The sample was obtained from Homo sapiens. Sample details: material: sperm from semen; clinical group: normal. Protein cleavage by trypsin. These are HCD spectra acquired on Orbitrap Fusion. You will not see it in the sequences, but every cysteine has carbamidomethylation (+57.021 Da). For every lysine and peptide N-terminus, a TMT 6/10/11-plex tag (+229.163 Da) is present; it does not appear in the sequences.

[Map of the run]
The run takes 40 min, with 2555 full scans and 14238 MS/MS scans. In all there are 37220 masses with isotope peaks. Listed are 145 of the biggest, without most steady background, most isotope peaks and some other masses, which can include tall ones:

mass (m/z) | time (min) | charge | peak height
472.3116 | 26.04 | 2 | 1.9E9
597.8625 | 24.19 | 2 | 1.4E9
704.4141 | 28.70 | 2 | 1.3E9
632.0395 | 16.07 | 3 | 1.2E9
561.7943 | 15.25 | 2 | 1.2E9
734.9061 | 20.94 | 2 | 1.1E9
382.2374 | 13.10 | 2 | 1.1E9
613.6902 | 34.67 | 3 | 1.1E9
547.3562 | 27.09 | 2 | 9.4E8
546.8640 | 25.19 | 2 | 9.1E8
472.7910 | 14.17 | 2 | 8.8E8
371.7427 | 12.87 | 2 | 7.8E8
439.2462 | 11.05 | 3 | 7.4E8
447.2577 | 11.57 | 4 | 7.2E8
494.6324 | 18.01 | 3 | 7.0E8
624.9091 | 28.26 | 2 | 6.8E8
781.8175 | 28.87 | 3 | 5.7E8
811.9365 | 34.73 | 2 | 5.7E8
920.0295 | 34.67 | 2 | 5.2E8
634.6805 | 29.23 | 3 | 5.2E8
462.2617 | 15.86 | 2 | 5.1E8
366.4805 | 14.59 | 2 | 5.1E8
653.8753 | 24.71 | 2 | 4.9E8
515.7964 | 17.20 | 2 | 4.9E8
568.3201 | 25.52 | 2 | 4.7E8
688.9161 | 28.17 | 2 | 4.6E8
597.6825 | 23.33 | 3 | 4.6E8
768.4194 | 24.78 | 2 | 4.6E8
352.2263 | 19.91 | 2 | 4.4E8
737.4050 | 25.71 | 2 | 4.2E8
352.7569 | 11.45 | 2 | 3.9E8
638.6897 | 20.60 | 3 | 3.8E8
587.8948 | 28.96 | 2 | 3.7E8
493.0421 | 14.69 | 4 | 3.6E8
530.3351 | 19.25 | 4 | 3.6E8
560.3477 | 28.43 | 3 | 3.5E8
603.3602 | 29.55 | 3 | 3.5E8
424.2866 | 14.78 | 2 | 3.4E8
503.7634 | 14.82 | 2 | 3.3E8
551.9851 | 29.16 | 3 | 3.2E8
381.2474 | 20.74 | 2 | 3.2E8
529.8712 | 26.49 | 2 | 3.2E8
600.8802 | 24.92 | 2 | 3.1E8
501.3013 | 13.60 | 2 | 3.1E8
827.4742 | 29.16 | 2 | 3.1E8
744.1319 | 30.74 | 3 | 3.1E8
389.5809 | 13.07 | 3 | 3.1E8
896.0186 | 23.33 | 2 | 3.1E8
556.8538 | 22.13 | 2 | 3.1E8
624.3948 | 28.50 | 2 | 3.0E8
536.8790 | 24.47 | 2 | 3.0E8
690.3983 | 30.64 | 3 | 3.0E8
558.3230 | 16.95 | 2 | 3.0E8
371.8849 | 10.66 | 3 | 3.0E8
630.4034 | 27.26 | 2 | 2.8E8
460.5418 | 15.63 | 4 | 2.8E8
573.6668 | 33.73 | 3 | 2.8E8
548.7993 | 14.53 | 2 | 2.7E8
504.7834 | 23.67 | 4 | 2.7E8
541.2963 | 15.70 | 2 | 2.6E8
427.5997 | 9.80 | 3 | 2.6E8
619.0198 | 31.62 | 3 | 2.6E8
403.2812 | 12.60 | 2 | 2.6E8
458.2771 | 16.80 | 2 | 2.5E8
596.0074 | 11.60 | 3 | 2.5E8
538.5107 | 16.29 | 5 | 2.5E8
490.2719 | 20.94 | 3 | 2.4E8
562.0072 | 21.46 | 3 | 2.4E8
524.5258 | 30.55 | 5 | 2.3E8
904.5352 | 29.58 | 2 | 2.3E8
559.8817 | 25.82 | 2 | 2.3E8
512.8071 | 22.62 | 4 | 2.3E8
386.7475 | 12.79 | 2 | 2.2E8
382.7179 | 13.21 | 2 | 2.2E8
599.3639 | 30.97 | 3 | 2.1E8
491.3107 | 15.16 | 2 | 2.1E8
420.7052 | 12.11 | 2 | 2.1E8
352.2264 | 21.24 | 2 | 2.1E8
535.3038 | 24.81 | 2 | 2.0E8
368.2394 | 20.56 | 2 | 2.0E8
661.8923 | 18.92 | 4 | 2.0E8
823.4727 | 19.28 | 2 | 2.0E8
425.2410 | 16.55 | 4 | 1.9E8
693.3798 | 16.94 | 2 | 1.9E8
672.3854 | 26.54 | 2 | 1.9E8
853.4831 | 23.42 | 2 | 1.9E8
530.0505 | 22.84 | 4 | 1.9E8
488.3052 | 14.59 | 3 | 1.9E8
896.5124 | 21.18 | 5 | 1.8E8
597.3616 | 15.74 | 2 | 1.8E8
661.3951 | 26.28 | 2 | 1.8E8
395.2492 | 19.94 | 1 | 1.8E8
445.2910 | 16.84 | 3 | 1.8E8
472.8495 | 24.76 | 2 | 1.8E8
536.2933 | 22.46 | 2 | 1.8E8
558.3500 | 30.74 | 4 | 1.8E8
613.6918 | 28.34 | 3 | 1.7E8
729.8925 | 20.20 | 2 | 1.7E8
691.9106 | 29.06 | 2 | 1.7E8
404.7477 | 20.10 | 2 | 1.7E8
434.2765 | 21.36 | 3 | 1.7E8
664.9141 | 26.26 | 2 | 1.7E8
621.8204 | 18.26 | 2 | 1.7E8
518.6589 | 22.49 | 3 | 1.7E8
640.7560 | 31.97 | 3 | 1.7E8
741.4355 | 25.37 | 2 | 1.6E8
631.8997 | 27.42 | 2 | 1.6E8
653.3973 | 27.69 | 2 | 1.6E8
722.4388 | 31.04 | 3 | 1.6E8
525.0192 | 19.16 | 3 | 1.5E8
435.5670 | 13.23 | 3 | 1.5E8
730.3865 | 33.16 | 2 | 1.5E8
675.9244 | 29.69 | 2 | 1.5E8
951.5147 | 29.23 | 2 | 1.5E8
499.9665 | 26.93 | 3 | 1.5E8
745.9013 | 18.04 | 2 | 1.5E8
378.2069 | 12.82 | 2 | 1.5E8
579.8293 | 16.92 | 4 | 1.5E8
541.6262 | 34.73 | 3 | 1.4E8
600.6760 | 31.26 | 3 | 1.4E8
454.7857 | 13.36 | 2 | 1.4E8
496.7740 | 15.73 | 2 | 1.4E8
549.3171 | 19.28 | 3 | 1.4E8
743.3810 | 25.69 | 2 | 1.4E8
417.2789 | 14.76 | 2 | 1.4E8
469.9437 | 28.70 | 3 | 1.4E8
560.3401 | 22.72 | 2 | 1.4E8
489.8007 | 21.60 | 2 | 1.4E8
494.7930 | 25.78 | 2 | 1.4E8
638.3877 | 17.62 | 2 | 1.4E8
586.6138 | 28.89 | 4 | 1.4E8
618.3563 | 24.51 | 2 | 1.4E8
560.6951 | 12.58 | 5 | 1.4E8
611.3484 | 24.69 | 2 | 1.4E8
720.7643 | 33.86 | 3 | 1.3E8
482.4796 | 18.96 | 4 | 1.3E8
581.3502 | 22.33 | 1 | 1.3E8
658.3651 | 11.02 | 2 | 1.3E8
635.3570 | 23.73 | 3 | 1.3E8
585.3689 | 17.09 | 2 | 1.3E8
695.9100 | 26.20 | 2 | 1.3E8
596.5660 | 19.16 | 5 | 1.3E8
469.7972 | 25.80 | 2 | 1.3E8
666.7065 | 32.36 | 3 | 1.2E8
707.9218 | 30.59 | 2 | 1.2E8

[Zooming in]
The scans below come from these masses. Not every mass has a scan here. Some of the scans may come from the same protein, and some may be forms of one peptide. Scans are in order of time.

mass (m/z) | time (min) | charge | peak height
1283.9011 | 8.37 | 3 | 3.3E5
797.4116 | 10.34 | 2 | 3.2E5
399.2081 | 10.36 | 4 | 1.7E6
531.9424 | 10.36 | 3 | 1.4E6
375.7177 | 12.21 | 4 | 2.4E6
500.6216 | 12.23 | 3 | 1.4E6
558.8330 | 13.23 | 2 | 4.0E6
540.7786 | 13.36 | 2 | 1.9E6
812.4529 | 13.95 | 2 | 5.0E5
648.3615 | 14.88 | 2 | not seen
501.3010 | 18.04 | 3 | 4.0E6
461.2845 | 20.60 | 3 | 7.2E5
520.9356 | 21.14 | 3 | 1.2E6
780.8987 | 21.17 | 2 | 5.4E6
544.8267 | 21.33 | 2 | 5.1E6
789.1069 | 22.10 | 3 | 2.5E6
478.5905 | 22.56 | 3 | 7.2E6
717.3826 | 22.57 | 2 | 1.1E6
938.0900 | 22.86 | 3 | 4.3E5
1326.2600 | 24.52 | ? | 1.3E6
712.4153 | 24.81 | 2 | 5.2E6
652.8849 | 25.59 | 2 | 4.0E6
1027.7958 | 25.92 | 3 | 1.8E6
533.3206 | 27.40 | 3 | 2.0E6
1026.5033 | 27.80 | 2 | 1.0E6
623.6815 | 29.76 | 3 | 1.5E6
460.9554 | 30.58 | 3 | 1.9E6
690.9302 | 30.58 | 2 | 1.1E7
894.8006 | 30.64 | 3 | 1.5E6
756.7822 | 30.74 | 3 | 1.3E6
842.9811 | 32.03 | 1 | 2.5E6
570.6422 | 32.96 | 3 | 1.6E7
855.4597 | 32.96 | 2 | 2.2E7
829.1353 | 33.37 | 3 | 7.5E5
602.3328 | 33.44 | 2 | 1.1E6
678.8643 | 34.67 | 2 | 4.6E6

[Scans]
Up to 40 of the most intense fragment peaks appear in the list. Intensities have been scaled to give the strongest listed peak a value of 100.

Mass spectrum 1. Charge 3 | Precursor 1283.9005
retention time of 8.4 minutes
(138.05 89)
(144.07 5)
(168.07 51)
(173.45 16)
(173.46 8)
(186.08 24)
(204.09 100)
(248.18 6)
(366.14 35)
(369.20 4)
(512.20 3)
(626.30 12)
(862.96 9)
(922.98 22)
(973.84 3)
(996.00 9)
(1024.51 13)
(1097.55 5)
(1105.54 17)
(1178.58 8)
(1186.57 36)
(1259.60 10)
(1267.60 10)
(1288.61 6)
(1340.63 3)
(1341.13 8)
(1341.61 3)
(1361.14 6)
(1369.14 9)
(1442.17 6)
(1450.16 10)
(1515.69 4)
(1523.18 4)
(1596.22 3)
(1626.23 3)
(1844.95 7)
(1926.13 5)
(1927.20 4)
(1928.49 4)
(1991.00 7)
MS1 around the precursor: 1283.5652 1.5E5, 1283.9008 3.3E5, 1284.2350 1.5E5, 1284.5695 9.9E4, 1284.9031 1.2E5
Peptide call: unknown

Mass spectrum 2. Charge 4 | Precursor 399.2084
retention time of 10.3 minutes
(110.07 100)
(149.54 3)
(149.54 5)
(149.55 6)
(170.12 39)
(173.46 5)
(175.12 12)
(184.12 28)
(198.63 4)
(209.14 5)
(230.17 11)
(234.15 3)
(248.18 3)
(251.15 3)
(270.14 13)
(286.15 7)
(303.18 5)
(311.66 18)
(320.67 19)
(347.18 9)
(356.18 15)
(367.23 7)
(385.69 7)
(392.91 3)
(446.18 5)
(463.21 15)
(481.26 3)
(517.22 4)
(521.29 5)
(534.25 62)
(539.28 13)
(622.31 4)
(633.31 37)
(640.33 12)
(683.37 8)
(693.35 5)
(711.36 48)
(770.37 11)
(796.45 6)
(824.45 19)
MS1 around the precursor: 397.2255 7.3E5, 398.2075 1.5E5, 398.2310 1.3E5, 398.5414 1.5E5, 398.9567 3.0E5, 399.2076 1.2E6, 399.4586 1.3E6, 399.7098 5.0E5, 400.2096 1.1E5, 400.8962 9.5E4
Peptide call: HGDTALHVACQR
ID confidence: very high
Protein: NF-kappa-B inhibitor epsilon (NFKBIE, O00221)
Annotated peaks: y1 175.12, y2 303.18, y3 463.21, y4 534.25, y5 633.31, y6 770.37, y6²⁺ 385.69, b1 367.23, b1²⁺ 184.12, b3 539.28, b3²⁺ 270.14, b4 640.33, b4²⁺ 320.67, b5 711.36, b5²⁺ 356.18, b6 824.45, b7²⁺ 481.26, y2-NH3 286.15, y3-NH3 446.18, y4-NH3 517.22, b4-H2O 622.31, b4-H2O²⁺ 311.66, b5-H2O 693.35, b5-H2O²⁺ 347.18, a5 683.37, a6 796.45, internal-LH 251.15, H immonium 110.07, whole tag 230.17

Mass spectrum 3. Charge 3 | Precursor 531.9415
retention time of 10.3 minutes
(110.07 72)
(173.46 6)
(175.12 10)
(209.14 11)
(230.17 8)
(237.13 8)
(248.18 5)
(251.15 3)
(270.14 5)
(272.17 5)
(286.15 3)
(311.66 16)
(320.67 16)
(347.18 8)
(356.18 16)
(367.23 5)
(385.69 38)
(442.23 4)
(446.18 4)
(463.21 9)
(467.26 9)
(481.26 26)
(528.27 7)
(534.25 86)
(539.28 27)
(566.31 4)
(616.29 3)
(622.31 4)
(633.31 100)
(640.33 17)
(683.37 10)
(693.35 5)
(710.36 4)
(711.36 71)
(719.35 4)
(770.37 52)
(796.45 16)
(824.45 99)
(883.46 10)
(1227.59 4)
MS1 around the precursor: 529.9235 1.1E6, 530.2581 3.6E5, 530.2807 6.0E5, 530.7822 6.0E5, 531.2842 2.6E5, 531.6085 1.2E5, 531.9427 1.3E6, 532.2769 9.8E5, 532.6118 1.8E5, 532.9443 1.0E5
The same neutral mass as scan 2, in a different charge state and at about the same time. Shared peaks include that scan's b6, b7²⁺, y1, y3, y4, y5, y6 and y6²⁺.
Peptide call: HGDTALHVACQR
ID confidence: very high
Protein: NF-kappa-B inhibitor epsilon (NFKBIE, O00221)
Annotated peaks: y1 175.12, y3 463.21, y4 534.25, y5 633.31, y6 770.37, y6²⁺ 385.69, y7 883.46, y7²⁺ 442.23, y9²⁺ 528.27, y11 1227.59, b1 367.23, b3 539.28, b3²⁺ 270.14, b4 640.33, b4²⁺ 320.67, b5 711.36, b5²⁺ 356.18, b6 824.45, b7²⁺ 481.26, b9²⁺ 566.31, b11²⁺ 710.36, y2-NH3 286.15, y3-NH3 446.18, y5-NH3 616.29, b4-H2O 622.31, b4-H2O²⁺ 311.66, b5-H2O 693.35, b5-H2O²⁺ 347.18, a5 683.37, a6 796.45, internal-HV-CO 209.14, internal-HV 237.13, internal-LH 251.15, H immonium 110.07, whole tag 230.17

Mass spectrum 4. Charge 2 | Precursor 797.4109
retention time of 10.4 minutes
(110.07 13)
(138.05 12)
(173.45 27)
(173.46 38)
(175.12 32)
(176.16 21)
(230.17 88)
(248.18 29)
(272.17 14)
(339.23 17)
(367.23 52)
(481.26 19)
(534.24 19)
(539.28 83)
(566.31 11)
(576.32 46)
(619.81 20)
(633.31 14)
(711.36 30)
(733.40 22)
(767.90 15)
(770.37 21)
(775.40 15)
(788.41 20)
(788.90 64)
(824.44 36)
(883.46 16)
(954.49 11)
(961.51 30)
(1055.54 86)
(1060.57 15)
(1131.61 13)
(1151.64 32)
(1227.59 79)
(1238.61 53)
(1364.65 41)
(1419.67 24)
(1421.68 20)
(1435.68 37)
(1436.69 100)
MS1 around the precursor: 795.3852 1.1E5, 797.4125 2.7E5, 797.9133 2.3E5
The same neutral mass as scan 2, in a different charge state and at about the same time. The peaks in common include scan 2's b3, b5, b6, b7²⁺, y1, y4, y5 and y6.
Peptide call: HGDTALHVACQR
ID confidence: very high
Protein: NF-kappa-B inhibitor epsilon (NFKBIE, O00221)
Annotated peaks: y1 175.12, y4 534.24, y5 633.31, y6 770.37, y7 883.46, y8 954.49, y9 1055.54, y11 1227.59, b1 367.23, b3 539.28, b5 711.36, b6 824.44, b7 961.51, b7²⁺ 481.26, b8 1060.57, b9 1131.61, b9²⁺ 566.31, a1 339.23, prec-H2O²⁺ 788.41, prec-NH3²⁺ 788.90, H immonium 110.07, whole tag 230.17

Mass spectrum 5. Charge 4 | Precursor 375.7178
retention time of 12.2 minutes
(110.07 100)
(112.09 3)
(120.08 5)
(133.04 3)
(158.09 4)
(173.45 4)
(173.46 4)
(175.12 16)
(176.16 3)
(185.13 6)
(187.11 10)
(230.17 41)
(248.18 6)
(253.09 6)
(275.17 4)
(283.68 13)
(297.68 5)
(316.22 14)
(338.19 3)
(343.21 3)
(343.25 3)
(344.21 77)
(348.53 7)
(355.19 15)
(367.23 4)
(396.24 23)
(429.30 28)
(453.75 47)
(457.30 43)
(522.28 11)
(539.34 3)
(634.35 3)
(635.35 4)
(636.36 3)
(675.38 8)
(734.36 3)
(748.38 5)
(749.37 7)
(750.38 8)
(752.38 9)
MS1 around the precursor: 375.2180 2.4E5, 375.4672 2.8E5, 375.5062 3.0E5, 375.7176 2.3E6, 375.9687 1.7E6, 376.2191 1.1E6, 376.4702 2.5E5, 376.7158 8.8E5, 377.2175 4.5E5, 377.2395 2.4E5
Peptide call: NLHDVCKR
ID confidence: very high
Protein: Polyamine-modulated factor 1-binding protein 1 (PMFBP1, Q8TBY8)
Annotated peaks: y1 175.12, y4²⁺ 396.24, y5²⁺ 453.75, y6²⁺ 522.28, y6³⁺ 348.53, b1 344.21, b2 457.30, b3²⁺ 297.68, b4²⁺ 355.19, y1-NH3 158.09, y3-NH3 675.38, y3-NH3²⁺ 338.19, a1 316.22, a2 429.30, internal-HD 253.09, H immonium 110.07, R-NH3 immonium 112.09, C(cam) immonium 133.04, whole tag 230.17

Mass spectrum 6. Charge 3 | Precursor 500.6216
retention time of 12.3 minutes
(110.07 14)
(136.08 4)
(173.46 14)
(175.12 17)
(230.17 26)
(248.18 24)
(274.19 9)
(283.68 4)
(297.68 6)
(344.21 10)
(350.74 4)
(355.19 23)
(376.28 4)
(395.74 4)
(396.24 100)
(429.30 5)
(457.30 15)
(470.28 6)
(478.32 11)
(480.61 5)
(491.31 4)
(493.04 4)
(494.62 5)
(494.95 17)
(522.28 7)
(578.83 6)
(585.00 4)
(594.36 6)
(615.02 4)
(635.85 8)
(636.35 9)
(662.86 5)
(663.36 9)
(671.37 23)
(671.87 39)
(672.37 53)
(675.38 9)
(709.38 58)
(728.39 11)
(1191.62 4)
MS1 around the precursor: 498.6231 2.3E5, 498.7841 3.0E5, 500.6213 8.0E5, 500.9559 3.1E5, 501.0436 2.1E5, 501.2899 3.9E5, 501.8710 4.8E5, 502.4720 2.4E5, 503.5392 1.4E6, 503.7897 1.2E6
The same neutral mass as scan 5, at another charge and at about the same time. Recurring here: that scan's b1, b2, b3²⁺, b4²⁺, y1, y4²⁺ and y6²⁺.
Peptide call: NLHDVCKR
ID confidence: very high
Protein: Polyamine-modulated factor 1-binding protein 1 (PMFBP1, Q8TBY8)
Annotated peaks: y1 175.12, y4²⁺ 396.24, y6²⁺ 522.28, y7²⁺ 578.83, b1 344.21, b2 457.30, b3 594.36, b3²⁺ 297.68, b4 709.38, b4²⁺ 355.19, y3-NH3 675.38, a2 429.30, prec-H2O³⁺ 494.62, prec-NH3³⁺ 494.95, H immonium 110.07, whole tag 230.17

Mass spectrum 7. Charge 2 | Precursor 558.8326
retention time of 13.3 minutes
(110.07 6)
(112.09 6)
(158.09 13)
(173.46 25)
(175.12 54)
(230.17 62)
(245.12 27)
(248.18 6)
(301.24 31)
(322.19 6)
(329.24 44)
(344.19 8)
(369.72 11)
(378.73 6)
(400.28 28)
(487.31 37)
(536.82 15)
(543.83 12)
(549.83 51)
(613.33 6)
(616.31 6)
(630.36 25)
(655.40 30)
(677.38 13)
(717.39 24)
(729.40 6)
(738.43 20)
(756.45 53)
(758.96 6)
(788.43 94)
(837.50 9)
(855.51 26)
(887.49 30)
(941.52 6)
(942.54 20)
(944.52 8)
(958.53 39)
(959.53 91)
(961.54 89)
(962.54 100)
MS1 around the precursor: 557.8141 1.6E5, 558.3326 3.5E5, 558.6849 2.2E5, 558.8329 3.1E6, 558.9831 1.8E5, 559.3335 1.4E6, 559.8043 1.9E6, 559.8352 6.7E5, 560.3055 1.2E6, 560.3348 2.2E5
Peptide call: VASPATVSR
ID confidence: very high
Protein: Dynein axonemal heavy chain 7 (DNAH7, Q8WXX0) (or a close relative)
Annotated peaks: y1 175.12, y6 630.36, y7 717.39, y8 788.43, b1 329.24, b2 400.28, b3 487.31, b5 655.40, b6 756.45, b7 855.51, b8 942.54, y1-NH3 158.09, y2-NH3 245.12, y3-NH3 344.19, y6-NH3 613.33, b6-H2O 738.43, b7-H2O 837.50, a1 301.24, prec-H2O²⁺ 549.83, R-NH3 immonium 112.09, whole tag 230.17

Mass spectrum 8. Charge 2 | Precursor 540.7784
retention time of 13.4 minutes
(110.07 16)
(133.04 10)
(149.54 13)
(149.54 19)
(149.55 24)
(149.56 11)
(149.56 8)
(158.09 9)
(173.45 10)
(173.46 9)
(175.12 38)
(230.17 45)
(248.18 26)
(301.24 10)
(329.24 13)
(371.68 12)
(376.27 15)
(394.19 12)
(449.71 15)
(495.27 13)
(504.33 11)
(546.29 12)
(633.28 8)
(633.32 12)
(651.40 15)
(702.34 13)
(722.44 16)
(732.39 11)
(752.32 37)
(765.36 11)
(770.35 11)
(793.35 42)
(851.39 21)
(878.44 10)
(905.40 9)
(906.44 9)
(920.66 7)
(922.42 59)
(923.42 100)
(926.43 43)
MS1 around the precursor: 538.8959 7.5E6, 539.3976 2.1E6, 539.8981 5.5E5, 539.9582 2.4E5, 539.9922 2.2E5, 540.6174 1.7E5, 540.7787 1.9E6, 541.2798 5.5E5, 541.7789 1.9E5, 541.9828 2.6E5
Peptide call: VGCSCIR
ID confidence: very high
Protein: Brefeldin A-inhibited guanine nucleotide-exchange protein 3 (ARFGEF3, Q5TH69)
Annotated peaks: y1 175.12, y6 752.32, b1 329.24, b3 546.29, b4 633.32, b5 793.35, b6 906.44, y1-NH3 158.09, a1 301.24, a5 765.36, a6 878.44, C(cam) immonium 133.04, whole tag 230.17

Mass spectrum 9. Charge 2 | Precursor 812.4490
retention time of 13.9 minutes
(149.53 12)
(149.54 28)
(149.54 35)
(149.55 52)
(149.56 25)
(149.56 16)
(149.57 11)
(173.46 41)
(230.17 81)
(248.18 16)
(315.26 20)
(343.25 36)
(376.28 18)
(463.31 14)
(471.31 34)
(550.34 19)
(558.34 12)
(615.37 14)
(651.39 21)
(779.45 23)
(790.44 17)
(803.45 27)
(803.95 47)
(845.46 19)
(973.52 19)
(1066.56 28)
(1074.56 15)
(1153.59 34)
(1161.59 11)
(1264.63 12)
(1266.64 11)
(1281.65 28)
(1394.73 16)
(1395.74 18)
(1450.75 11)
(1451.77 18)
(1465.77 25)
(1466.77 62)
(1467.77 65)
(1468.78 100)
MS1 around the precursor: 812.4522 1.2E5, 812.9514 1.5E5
Peptide call: LQSGTEQTSSK
ID confidence: very high
Protein: Dynein axonemal heavy chain 7 (DNAH7, Q8WXX0)
Annotated peaks: y1 376.28, y2 463.31, y3 550.34, y4 651.39, y5 779.45, y8 1066.56, y9 1153.59, y10 1281.65, b1 343.25, b2 471.31, b3 558.34, b4 615.37, b6 845.46, b7 973.52, b8 1074.56, b9 1161.59, y10-NH3 1264.63, a1 315.26, prec-H2O²⁺ 803.45, whole tag 230.17, prec-H2O²⁺ isotope 803.95

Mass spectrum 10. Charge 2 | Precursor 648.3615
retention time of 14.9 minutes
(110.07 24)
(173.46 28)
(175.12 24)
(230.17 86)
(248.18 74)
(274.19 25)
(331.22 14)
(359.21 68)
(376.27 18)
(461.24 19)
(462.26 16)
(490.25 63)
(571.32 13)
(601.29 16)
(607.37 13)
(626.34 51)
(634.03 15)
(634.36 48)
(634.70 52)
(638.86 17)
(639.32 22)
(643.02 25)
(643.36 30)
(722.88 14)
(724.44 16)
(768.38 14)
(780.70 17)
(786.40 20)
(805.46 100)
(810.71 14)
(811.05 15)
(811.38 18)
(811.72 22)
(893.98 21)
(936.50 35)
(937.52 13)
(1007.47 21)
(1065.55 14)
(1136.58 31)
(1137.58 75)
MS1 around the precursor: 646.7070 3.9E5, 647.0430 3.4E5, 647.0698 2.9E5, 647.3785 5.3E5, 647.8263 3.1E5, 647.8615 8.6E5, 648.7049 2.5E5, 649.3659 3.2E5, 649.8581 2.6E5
Peptide call: none found

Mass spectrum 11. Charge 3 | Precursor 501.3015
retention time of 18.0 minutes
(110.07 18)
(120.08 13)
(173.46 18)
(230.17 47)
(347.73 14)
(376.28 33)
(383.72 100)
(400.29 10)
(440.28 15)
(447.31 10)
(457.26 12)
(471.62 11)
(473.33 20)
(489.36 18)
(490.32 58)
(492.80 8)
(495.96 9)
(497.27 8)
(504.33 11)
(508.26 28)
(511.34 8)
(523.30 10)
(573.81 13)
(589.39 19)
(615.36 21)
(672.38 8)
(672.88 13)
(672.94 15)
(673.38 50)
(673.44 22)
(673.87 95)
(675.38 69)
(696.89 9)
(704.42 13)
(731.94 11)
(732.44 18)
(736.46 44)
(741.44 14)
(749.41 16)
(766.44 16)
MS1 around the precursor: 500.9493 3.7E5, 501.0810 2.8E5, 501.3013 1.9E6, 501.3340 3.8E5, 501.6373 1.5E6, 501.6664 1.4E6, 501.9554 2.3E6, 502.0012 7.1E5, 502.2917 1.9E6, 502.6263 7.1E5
Peptide call: RAPPDFVNK
ID confidence: very high
Protein: Testis-specific serine/threonine-protein kinase 6 (TSSK6, Q9BXA6)
Annotated peaks: y1 376.28, y2 490.32, y3 589.39, y4 736.46, y7²⁺ 523.30, b5 766.44, b5²⁺ 383.72, b6²⁺ 457.26, b2-NH3 440.28, b5-NH3 749.41, F immonium 120.08, whole tag 230.17

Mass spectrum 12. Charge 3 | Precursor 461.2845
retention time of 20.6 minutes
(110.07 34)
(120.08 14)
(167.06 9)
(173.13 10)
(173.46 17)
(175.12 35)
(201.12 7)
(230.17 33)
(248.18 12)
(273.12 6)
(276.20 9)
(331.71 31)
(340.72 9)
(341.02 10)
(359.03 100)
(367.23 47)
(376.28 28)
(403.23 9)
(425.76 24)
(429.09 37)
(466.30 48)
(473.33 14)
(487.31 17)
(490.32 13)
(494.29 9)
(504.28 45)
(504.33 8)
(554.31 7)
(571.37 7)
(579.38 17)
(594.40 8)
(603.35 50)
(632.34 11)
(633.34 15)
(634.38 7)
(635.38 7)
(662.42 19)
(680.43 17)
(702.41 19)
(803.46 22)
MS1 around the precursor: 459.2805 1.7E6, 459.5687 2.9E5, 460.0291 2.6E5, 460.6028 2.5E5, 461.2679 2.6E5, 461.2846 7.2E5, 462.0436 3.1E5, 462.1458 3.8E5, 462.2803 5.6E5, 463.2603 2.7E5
Peptide call: HVLTVVTIDR
ID confidence: very high
Protein: Dynein axonemal heavy chain 7 (DNAH7, Q8WXX0)
Annotated peaks: y1 175.12, y3 403.23, y4 504.28, y5 603.35, y6 702.41, y7 803.46, b1 367.23, b2 466.30, b3 579.38, b4 680.43, b4²⁺ 340.72, y2-NH3 273.12, b4-H2O 662.42, b4-H2O²⁺ 331.71, internal-TV-CO 173.13, internal-TV 201.12, H immonium 110.07, whole tag 230.17

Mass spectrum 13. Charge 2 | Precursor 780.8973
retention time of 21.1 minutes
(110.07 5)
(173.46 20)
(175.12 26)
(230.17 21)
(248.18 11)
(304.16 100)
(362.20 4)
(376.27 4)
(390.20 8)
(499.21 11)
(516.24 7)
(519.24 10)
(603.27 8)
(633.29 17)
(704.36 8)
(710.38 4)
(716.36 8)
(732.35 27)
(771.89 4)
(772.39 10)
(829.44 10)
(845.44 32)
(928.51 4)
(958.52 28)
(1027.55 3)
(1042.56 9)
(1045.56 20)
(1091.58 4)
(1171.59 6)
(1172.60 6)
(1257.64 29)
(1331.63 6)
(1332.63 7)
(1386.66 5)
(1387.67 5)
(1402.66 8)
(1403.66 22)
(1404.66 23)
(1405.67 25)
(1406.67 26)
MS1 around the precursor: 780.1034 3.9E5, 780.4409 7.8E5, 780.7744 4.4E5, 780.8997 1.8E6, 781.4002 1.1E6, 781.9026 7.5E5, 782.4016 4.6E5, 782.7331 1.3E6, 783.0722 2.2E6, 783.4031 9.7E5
Peptide call: CENVLLSPDER
ID confidence: very high
Protein: Testis-specific serine/threonine-protein kinase 6 (TSSK6, Q9BXA6)
Annotated peaks: y1 175.12, y2 304.16, y4 516.24, y5 603.27, y6 716.36, y7 829.44, y8 928.51, y9 1042.56, y10 1171.59, b1 390.20, b2 519.24, b3 633.29, b4 732.35, b5 845.44, b6 958.52, b7 1045.56, b9 1257.64, y4-NH3 499.21, b7-H2O 1027.55, a1 362.20, a4 704.36, prec-H2O²⁺ 771.89, prec-NH3²⁺ 772.39, whole tag 230.17, y10 isotope 1172.60

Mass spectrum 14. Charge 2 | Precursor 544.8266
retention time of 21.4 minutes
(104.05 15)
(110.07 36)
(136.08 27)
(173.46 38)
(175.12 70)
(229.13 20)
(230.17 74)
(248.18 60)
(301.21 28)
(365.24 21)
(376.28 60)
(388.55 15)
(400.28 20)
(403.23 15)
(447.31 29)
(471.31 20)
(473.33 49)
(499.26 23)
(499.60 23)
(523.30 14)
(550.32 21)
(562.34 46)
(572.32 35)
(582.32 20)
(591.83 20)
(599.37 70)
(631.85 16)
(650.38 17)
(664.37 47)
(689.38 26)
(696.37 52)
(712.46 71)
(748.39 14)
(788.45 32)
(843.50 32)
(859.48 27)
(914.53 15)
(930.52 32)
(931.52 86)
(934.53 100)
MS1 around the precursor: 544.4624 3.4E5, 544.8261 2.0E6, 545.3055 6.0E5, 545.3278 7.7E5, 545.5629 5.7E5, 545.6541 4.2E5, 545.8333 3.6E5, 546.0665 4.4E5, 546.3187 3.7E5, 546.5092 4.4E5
Peptide call: AVAQLMAR
ID confidence: very high
Protein: 3-oxoacyl-[acyl-carrier-protein] reductase (CBR4, Q8N4T8)
Annotated peaks: y1 175.12, y6 689.38, y7 788.45, b1 301.21, b2 400.28, b3 471.31, b4 599.37, b5 712.46, b6 843.50, b7 914.53, y2-NH3 229.13, M immonium 104.05, whole tag 230.17

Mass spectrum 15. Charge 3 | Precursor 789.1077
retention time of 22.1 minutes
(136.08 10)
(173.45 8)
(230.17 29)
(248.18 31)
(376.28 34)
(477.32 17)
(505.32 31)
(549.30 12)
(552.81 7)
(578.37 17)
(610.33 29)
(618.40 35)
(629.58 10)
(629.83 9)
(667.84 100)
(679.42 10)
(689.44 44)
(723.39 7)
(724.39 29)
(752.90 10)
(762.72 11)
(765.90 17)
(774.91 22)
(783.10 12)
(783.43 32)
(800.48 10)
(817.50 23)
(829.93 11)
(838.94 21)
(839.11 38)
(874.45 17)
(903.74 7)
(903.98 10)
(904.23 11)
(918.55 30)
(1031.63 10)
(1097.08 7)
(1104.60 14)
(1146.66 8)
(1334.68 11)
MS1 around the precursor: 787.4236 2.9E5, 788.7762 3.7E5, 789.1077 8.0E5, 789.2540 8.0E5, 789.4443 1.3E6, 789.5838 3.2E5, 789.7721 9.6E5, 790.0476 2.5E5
Peptide call: KSAACQDDLTQALEK
ID confidence: very high
Protein: Polyamine-modulated factor 1-binding protein 1 (PMFBP1, Q8TBY8)
Annotated peaks: y1 376.28, y2 505.32, y3 618.40, y4 689.44, y5 817.50, y6 918.55, y7 1031.63, y8 1146.66, b6²⁺ 552.81, b7²⁺ 610.33, b8 1334.68, b8²⁺ 667.84, b9²⁺ 724.39, b10²⁺ 774.91, b11²⁺ 838.94, b12²⁺ 874.45, y5-NH3 800.48, b10-H2O²⁺ 765.90, b11-H2O²⁺ 829.93, prec-H2O³⁺ 783.10, prec-NH3³⁺ 783.43, whole tag 230.17

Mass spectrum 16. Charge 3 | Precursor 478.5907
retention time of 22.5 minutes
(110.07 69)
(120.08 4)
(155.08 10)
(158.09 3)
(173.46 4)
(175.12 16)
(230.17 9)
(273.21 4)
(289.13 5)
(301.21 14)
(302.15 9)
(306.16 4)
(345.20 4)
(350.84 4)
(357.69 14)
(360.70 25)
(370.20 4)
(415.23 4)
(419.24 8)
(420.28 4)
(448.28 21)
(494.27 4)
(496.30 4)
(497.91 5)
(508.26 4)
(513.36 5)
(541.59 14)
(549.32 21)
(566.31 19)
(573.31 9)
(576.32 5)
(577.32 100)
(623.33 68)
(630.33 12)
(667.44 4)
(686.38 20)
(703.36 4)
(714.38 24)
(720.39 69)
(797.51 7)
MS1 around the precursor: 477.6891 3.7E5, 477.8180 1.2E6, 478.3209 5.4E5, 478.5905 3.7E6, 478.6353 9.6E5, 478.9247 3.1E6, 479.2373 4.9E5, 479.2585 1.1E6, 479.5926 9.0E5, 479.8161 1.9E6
Peptide call: AFEHPGFIMR
ID confidence: very high
Protein: Dynein axonemal heavy chain 7 (DNAH7, Q8WXX0)
Annotated peaks: y1 175.12, y2 306.16, y3 419.24, y4 566.31, y5 623.33, y6 720.39, y6²⁺ 360.70, b1 301.21, b2 448.28, b3 577.32, b4 714.38, b4²⁺ 357.69, b7²⁺ 508.26, b9²⁺ 630.33, y1-NH3 158.09, y2-NH3 289.13, y6-NH3 703.36, a1 273.21, a2 420.28, a3 549.32, a4 686.38, internal-PG 155.08, internal-PGF 302.15, internal-PGFI 415.23, H immonium 110.07, F immonium 120.08, whole tag 230.17

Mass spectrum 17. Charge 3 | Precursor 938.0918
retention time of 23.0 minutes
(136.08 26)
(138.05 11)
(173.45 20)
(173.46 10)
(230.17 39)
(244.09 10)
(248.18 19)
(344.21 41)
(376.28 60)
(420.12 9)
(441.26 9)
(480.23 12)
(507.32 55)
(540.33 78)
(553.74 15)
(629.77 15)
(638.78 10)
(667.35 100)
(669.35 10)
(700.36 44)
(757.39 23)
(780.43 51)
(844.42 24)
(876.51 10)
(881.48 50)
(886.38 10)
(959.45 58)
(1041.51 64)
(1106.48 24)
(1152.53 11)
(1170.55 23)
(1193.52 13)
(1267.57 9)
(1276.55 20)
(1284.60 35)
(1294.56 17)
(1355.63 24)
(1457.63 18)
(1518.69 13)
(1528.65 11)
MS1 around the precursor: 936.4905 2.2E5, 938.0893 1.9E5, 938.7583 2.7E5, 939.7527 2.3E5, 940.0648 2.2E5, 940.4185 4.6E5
Peptide call: NPVCGSDM[+15.9949]STYANECTLCMK
ID confidence: very high
Protein: Serine protease inhibitor Kazal-type 2 (SPINK2, P20155)
Annotated peaks: y1 376.28, y2 507.32, y3 667.35, y4 780.43, y5 881.48, y6 1041.51, y7 1170.55, y8 1284.60, y9 1355.63, y10 1518.69, b1 344.21, b2 441.26, b3 540.33, b4 700.36, b5 757.39, b6 844.42, b7 959.45, b8 1106.48, b9 1193.52, b10 1294.56, b11 1457.63, b12 1528.65, y7-H2O 1152.53, y8-NH3 1267.57, b10-H2O 1276.55, internal-NE 244.09, internal-CGSD 420.12, Y immonium 136.08, whole tag 230.17

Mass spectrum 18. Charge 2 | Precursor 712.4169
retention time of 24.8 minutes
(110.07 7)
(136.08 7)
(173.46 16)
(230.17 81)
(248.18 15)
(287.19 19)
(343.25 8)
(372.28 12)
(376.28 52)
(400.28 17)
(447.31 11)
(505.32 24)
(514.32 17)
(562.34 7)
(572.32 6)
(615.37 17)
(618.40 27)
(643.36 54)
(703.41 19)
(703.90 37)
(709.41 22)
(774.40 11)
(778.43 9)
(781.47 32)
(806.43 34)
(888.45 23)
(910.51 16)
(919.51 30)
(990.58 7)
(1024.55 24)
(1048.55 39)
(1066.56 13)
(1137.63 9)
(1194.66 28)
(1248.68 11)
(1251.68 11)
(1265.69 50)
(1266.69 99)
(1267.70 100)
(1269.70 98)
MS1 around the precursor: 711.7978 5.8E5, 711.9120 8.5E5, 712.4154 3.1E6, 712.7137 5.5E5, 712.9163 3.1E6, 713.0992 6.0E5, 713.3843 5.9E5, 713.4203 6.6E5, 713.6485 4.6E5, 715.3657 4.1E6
Peptide call: GLNEYLEK
ID confidence: very high
Protein: Dynein axonemal heavy chain 7 (DNAH7, Q8WXX0)
Annotated peaks: y1 376.28, y2 505.32, y3 618.40, y4 781.47, y5 910.51, y6 1024.55, y7 1137.63, b1 287.19, b2 400.28, b3 514.32, b4 643.36, b5 806.43, b6 919.51, b7 1048.55, a2 372.28, a4 615.37, a5 778.43, prec-H2O²⁺ 703.41, prec-NH3²⁺ 703.90, Y immonium 136.08, whole tag 230.17

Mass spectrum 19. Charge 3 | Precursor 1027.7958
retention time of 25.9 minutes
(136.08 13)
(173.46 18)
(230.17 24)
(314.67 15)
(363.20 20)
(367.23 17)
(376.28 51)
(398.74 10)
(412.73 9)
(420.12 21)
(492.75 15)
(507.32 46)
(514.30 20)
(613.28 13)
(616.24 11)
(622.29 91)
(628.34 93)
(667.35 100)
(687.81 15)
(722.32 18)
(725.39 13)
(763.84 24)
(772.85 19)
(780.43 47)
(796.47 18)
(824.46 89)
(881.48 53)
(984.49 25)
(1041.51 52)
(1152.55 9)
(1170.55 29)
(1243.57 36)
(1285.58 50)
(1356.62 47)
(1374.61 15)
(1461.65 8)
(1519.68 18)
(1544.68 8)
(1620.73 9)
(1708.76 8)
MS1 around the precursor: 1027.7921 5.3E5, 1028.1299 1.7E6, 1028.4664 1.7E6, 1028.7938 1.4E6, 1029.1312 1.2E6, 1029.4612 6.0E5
Against scan 17, this peptide measures about 269.11 Da heavier. Shared peaks include scan 17's y1, y2, y3, y4, y5 and y7.
Peptide call: HFNPVCGSDMSTYAN[+0.9840]ECTLCMK
ID confidence: very high
Protein: Serine protease inhibitor Kazal-type 2 (SPINK2, P20155)
Annotated peaks: y1 376.28, y2 507.32, y3 667.35, y4 780.43, y5 881.48, y7 1170.55, y8 1285.58, y9 1356.62, y10 1519.68, y11 1620.73, b1 367.23, b2 514.30, b3 628.34, b3²⁺ 314.67, b4 725.39, b4²⁺ 363.20, b5 824.46, b5²⁺ 412.73, b6 984.49, b6²⁺ 492.75, b7 1041.51, b9 1243.57, b9²⁺ 622.29, b10 1374.61, b10²⁺ 687.81, b11 1461.65, y7-H2O 1152.55, b9-H2O²⁺ 613.28, b11-H2O²⁺ 722.32, b12-H2O 1544.68, b12-H2O²⁺ 772.85, a5 796.47, internal-CGSD 420.12, internal-PVCGSD 616.24, Y immonium 136.08, whole tag 230.17

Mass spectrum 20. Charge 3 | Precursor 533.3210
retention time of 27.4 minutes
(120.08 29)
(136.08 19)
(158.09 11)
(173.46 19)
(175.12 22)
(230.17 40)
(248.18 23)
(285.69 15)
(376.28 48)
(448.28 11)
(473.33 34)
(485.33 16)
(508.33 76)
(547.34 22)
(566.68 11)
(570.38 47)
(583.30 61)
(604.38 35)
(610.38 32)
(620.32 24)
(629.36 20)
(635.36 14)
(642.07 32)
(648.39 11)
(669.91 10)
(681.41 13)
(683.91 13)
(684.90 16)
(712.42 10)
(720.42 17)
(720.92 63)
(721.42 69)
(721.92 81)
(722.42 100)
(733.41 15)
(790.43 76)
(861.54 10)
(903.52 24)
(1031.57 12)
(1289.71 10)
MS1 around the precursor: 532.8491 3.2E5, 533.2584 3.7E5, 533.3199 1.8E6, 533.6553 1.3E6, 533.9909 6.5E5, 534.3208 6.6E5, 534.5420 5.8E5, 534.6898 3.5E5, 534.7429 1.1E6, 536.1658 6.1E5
Peptide call: VKLTDFGFGR
ID confidence: very high
Protein: Testis-specific serine/threonine-protein kinase 6 (TSSK6, Q9BXA6)
Annotated peaks: y1 175.12, y5 583.30, y9²⁺ 635.36, b5²⁺ 508.33, b7²⁺ 610.38, b8²⁺ 683.91, b9²⁺ 712.42, y1-NH3 158.09, F immonium 120.08, whole tag 230.17

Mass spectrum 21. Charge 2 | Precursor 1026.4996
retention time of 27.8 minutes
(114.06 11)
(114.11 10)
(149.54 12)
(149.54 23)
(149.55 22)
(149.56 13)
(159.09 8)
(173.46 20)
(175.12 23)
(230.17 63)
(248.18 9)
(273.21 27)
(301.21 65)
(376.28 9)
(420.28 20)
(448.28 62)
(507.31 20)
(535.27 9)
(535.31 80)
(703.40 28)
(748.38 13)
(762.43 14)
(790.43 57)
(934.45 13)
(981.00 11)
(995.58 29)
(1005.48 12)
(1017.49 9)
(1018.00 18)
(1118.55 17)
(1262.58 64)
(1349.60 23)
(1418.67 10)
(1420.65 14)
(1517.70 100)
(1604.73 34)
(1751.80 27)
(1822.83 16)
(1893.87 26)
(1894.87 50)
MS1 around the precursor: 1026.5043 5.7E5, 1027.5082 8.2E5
Peptide call: AFSPASPCAWNVCVTR
ID confidence: very high
Protein: a variant or close relative of Serine/threonine-protein phosphatase 6 regulatory subunit 2 (PPP6R2, O75170)
Annotated peaks: y1 175.12, y4 535.27, y6 748.38, y7 934.45, y8 1005.48, y10 1262.58, y11 1349.60, y12 1420.65, y13 1517.70, y14 1604.73, y15 1751.80, b1 301.21, b2 448.28, b3 535.31, b5 703.40, b6 790.43, b9 1118.55, b11 1418.67, a1 273.21, a2 420.28, a3 507.31, a6 762.43, prec-H2O²⁺ 1017.49, prec-NH3²⁺ 1018.00, W immonium 159.09, whole tag 230.17

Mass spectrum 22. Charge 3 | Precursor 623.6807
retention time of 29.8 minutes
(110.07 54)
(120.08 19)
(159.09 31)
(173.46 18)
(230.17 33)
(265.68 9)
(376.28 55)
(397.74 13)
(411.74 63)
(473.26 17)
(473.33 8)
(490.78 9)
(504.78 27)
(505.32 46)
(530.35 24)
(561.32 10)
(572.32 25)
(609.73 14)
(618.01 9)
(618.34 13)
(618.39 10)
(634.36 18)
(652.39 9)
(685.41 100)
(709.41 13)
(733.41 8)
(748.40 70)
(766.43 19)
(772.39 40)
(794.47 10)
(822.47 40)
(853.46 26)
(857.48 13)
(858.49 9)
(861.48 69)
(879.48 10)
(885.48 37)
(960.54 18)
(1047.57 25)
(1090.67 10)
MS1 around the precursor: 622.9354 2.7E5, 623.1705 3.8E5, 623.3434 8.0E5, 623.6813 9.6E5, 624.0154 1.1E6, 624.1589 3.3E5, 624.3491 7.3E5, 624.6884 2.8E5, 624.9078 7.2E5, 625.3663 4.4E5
Peptide call: QDVLHWLNEEK
ID confidence: very high
Protein: Serine/threonine-protein phosphatase 6 regulatory subunit 2 (PPP6R2, O75170)
Annotated peaks: y1 376.28, y2 505.32, y3 634.36, y4 748.40, y5 861.48, y6 1047.57, b2 473.26, b3 572.32, b4 685.41, b5 822.47, b5²⁺ 411.74, b6²⁺ 504.78, b7²⁺ 561.32, b8²⁺ 618.34, a5 794.47, prec-NH3³⁺ 618.01, H immonium 110.07, W immonium 159.09, whole tag 230.17

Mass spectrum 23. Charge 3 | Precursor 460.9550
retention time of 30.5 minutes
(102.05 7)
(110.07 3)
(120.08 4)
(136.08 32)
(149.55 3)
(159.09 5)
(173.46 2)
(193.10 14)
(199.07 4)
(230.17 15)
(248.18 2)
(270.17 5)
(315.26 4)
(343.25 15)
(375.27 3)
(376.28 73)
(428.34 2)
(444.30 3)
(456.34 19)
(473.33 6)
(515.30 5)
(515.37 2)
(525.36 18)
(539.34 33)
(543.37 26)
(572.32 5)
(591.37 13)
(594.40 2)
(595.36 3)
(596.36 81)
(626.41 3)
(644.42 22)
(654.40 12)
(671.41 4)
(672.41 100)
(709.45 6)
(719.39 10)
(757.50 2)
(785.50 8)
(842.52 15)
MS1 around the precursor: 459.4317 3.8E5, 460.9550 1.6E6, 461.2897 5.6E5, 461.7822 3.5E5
Peptide call: LLSELGYK
ID confidence: very high
Protein: Testis-specific serine/threonine-protein kinase 6 (TSSK6, Q9BXA6)
Annotated peaks: y1 376.28, y2 539.34, y2²⁺ 270.17, y3 596.36, y4 709.45, b1 343.25, b2 456.34, b3 543.37, b4 672.41, b5 785.50, b6 842.52, b3-H2O 525.36, b4-H2O 654.40, a1 315.26, a2 428.34, a3 515.37, a4 644.42, a5 757.50, E immonium 102.05, Y immonium 136.08, whole tag 230.17

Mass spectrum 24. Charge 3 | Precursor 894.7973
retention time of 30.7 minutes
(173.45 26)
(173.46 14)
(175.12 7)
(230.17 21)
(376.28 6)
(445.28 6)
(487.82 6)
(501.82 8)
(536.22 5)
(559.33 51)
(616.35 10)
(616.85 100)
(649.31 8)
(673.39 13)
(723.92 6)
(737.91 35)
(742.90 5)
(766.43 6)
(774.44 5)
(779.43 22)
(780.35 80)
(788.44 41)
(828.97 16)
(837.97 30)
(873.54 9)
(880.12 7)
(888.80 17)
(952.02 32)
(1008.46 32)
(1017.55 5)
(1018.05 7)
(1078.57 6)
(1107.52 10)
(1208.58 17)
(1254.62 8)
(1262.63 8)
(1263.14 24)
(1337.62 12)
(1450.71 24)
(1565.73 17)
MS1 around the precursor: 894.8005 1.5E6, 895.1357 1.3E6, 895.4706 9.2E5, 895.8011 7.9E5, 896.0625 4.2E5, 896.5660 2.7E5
Peptide call: unidentified

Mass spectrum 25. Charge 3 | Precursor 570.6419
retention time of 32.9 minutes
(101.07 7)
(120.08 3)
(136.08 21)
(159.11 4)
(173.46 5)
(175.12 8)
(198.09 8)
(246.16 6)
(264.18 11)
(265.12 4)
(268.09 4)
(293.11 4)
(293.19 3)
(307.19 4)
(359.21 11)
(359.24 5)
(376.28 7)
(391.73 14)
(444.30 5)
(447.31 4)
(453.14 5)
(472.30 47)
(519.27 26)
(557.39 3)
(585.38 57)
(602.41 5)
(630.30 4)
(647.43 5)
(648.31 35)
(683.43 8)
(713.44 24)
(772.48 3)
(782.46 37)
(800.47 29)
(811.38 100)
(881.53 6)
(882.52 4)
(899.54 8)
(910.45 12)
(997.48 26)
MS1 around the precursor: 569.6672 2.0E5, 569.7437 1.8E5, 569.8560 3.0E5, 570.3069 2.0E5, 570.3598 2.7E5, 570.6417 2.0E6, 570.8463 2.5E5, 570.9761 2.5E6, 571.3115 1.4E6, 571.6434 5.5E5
Peptide call: EILQSVYECIAR
ID confidence: very high
Protein: Glycerol kinase 2 (GK2, Q14410)
Annotated peaks: y1 175.12, y2 246.16, y3 359.24, y4 519.27, y5 648.31, y6 811.38, y7 910.45, y8 997.48, b1 359.21, b2 472.30, b3 585.38, b4 713.44, b5 800.47, b6 899.54, y5-H2O 630.30, b5-H2O 782.46, b6-H2O 881.53, b6-NH3 882.52, a2 444.30, a3 557.39, a5 772.48, internal-YE-CO 265.12, internal-YE 293.11, internal-YEC 453.14, Q immonium 101.07, Y immonium 136.08

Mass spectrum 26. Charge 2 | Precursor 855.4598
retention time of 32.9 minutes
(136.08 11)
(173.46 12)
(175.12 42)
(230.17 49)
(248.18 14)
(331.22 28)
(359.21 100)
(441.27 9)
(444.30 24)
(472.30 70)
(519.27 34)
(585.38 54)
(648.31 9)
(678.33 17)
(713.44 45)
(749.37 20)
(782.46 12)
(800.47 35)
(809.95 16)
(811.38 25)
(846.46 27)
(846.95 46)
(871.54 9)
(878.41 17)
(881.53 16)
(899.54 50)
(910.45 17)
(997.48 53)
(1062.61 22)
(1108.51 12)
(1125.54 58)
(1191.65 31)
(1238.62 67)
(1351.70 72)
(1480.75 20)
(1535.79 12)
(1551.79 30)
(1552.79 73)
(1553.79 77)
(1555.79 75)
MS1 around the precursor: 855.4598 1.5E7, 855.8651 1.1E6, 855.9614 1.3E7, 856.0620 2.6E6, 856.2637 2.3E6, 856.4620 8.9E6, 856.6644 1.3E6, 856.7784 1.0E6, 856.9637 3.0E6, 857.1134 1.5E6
The same neutral mass as scan 25, at another charge and at about the same time. Recurring here: scan 25's b5, b6, y1, y4, y5, y6, y7 and y8.
Peptide call: EILQSVYECIAR
ID confidence: very high
Protein: Glycerol kinase 2 (GK2, Q14410)
Annotated peaks: y1 175.12, y4 519.27, y5 648.31, y6 811.38, y7 910.45, y8 997.48, y9 1125.54, y10 1238.62, b1 359.21, b2 472.30, b3 585.38, b4 713.44, b5 800.47, b6 899.54, b7 1062.61, b8 1191.65, b11 1535.79, y9-NH3 1108.51, b5-H2O 782.46, b6-H2O 881.53, a1 331.22, a2 444.30, a6 871.54, prec-H2O²⁺ 846.46, prec-NH3²⁺ 846.95, Y immonium 136.08, whole tag 230.17

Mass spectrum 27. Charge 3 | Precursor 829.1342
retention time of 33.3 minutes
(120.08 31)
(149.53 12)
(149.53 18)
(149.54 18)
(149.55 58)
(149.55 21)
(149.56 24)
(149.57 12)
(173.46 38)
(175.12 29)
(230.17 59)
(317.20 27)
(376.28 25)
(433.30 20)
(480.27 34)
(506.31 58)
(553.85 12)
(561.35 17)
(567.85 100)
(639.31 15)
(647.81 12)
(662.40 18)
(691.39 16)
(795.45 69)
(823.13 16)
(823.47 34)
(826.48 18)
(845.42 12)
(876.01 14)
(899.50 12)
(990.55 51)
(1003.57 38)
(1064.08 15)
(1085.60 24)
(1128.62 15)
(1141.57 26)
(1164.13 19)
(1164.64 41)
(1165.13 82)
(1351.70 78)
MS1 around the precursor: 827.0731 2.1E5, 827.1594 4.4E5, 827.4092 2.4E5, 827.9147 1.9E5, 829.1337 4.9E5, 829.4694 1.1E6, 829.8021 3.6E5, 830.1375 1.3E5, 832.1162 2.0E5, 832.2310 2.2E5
Peptide call: SYPSLKPLGSYVNDFLAR
ID confidence: very high
Protein: Dynein axonemal heavy chain 7 (DNAH7, Q8WXX0)
Annotated peaks: y1 175.12, y4 506.31, y10 1141.57, y12 1351.70, y16²⁺ 1003.57, b1 317.20, b2 480.27, b6²⁺ 567.85, b11²⁺ 826.48, b12²⁺ 876.01, b14²⁺ 990.55, b15²⁺ 1064.08, prec-H2O³⁺ 823.13, F immonium 120.08, whole tag 230.17, prec-H2O³⁺ isotope 823.47

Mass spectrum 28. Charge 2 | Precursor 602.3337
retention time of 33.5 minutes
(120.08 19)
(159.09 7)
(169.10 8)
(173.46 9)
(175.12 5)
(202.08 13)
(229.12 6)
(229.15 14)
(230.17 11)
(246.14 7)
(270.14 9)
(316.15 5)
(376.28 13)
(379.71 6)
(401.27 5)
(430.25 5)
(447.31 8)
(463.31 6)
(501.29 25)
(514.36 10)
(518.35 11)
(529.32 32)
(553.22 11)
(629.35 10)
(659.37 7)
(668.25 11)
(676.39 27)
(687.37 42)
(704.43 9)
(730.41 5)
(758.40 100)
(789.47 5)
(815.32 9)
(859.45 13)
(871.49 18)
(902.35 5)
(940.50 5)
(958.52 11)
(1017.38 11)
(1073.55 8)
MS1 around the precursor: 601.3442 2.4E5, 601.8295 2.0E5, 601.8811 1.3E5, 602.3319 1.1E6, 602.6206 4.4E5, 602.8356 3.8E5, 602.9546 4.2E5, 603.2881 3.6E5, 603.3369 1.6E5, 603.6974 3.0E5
Peptide call: EAAWAISNL
ID confidence: very high
Protein: Importin subunit alpha-4 (KPNA3, O00505) (or a close relative)
Annotated peaks: y2 246.14, b2 430.25, b3 501.29, b4 687.37, b5 758.40, b6 871.49, b7 958.52, y2-NH3 229.12, y3-NH3 316.15, b7-H2O 940.50, a4 659.37, a5 730.41, internal-SN 202.08, W immonium 159.09, whole tag 230.17

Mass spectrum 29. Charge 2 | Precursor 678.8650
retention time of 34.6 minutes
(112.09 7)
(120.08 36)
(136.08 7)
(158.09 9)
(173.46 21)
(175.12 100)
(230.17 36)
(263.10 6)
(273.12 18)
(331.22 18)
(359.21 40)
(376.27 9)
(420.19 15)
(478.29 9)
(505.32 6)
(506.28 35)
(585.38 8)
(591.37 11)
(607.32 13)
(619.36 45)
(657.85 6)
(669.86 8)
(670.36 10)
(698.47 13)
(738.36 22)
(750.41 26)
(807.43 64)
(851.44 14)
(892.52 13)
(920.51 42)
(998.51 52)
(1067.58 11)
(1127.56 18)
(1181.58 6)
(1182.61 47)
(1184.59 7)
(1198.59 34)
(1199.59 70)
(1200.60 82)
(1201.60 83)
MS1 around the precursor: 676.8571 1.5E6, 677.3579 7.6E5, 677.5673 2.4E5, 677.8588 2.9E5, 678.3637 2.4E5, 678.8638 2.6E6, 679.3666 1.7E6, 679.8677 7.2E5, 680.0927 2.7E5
Peptide call: EFIMGLFDR
ID confidence: very high
Protein: Dynein axonemal heavy chain 7 (DNAH7, Q8WXX0)
Annotated peaks: y1 175.12, y5 607.32, y6 738.36, y7 851.44, y8 998.51, b1 359.21, b2 506.28, b3 619.36, b4 750.41, b5 807.43, b6 920.51, b7 1067.58, b8 1182.61, y1-NH3 158.09, y2-NH3 273.12, y3-NH3 420.19, a1 331.22, a2 478.29, a3 591.37, a6 892.52, prec-H2O²⁺ 669.86, internal-FD 263.10, R-NH3 immonium 112.09, F immonium 120.08, whole tag 230.17, prec-H2O²⁺ isotope 670.36

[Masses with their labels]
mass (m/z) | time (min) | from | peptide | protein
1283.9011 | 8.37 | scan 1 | not assigned | -
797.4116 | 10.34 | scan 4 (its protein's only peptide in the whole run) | HGDTALHVACQR | NFKBIE (rests on one peptide)
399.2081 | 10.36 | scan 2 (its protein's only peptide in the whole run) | HGDTALHVACQR | NFKBIE (rests on one peptide)
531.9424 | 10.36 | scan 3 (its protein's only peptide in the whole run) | HGDTALHVACQR | NFKBIE (rests on one peptide)
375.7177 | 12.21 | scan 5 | NLHDVCKR | PMFBP1
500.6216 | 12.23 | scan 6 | NLHDVCKR | PMFBP1
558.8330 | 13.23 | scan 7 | VASPATVSR | DNAH7 (or a close relative)
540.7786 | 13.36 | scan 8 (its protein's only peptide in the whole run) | VGCSCIR | ARFGEF3 (rests on one peptide)
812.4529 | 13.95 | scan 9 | LQSGTEQTSSK | DNAH7
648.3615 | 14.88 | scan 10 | not assigned | -
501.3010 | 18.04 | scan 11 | RAPPDFVNK | TSSK6
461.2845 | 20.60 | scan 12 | HVLTVVTIDR | DNAH7
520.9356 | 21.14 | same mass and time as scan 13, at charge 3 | CENVLLSPDER | TSSK6
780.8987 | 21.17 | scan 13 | CENVLLSPDER | TSSK6
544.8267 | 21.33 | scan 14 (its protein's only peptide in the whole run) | AVAQLMAR | CBR4 (rests on one peptide)
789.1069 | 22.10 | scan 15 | KSAACQDDLTQALEK | PMFBP1
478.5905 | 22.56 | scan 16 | AFEHPGFIMR | DNAH7
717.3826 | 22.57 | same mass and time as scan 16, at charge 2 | AFEHPGFIMR | DNAH7
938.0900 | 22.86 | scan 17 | NPVCGSDM[+15.9949]STYANECTLCMK | SPINK2
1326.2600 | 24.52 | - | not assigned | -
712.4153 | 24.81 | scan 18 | GLNEYLEK | DNAH7
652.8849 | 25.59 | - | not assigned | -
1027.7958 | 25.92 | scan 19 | HFNPVCGSDMSTYAN[+0.9840]ECTLCMK | SPINK2
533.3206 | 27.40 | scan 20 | VKLTDFGFGR | TSSK6
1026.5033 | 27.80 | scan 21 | AFSPASPCAWNVCVTR | a variant or close relative of PPP6R2
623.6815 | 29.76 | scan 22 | QDVLHWLNEEK | PPP6R2
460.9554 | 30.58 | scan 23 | LLSELGYK | TSSK6
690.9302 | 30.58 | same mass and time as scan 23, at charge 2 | LLSELGYK | TSSK6
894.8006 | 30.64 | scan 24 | not assigned | -
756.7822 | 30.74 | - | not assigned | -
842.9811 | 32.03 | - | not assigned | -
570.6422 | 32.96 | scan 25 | EILQSVYECIAR | GK2
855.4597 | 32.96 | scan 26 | EILQSVYECIAR | GK2
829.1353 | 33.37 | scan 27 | SYPSLKPLGSYVNDFLAR | DNAH7
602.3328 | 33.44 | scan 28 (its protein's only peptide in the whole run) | EAAWAISNL | KPNA3 (or a close relative) (rests on one peptide)
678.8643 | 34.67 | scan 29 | EFIMGLFDR | DNAH7

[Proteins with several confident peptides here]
- Scans 5, 6 and 15: 2 peptides of Polyamine-modulated factor 1-binding protein 1 (PMFBP1, Q8TBY8). These scans cover residues 28-35 and 737-751 of its 1007 residues.
- Scans 7, 9, 12, 16, 18, 27 and 29: 7 peptides of Dynein axonemal heavy chain 7 (DNAH7, Q8WXX0). These scans cover residues 396-405, 1029-1038, 1056-1063, 1738-1746, 1780-1788, 1891-1901 and 3840-3857 of its 4024 residues. 1 of the peptides could also come from a close relative.
- Scans 11, 13, 20 and 23: 4 peptides of Testis-specific serine/threonine-protein kinase 6 (TSSK6, Q9BXA6). These scans cover residues 6-13, 47-55, 138-148 and 150-159 of its 273 residues.
- Scans 17 and 19: 2 peptides of Serine protease inhibitor Kazal-type 2 (SPINK2, P20155). These scans cover residues 47-68 of its 84 residues.
- Scans 21 and 22: 2 peptides of Serine/threonine-protein phosphatase 6 regulatory subunit 2 (PPP6R2, O75170) or of its close relatives.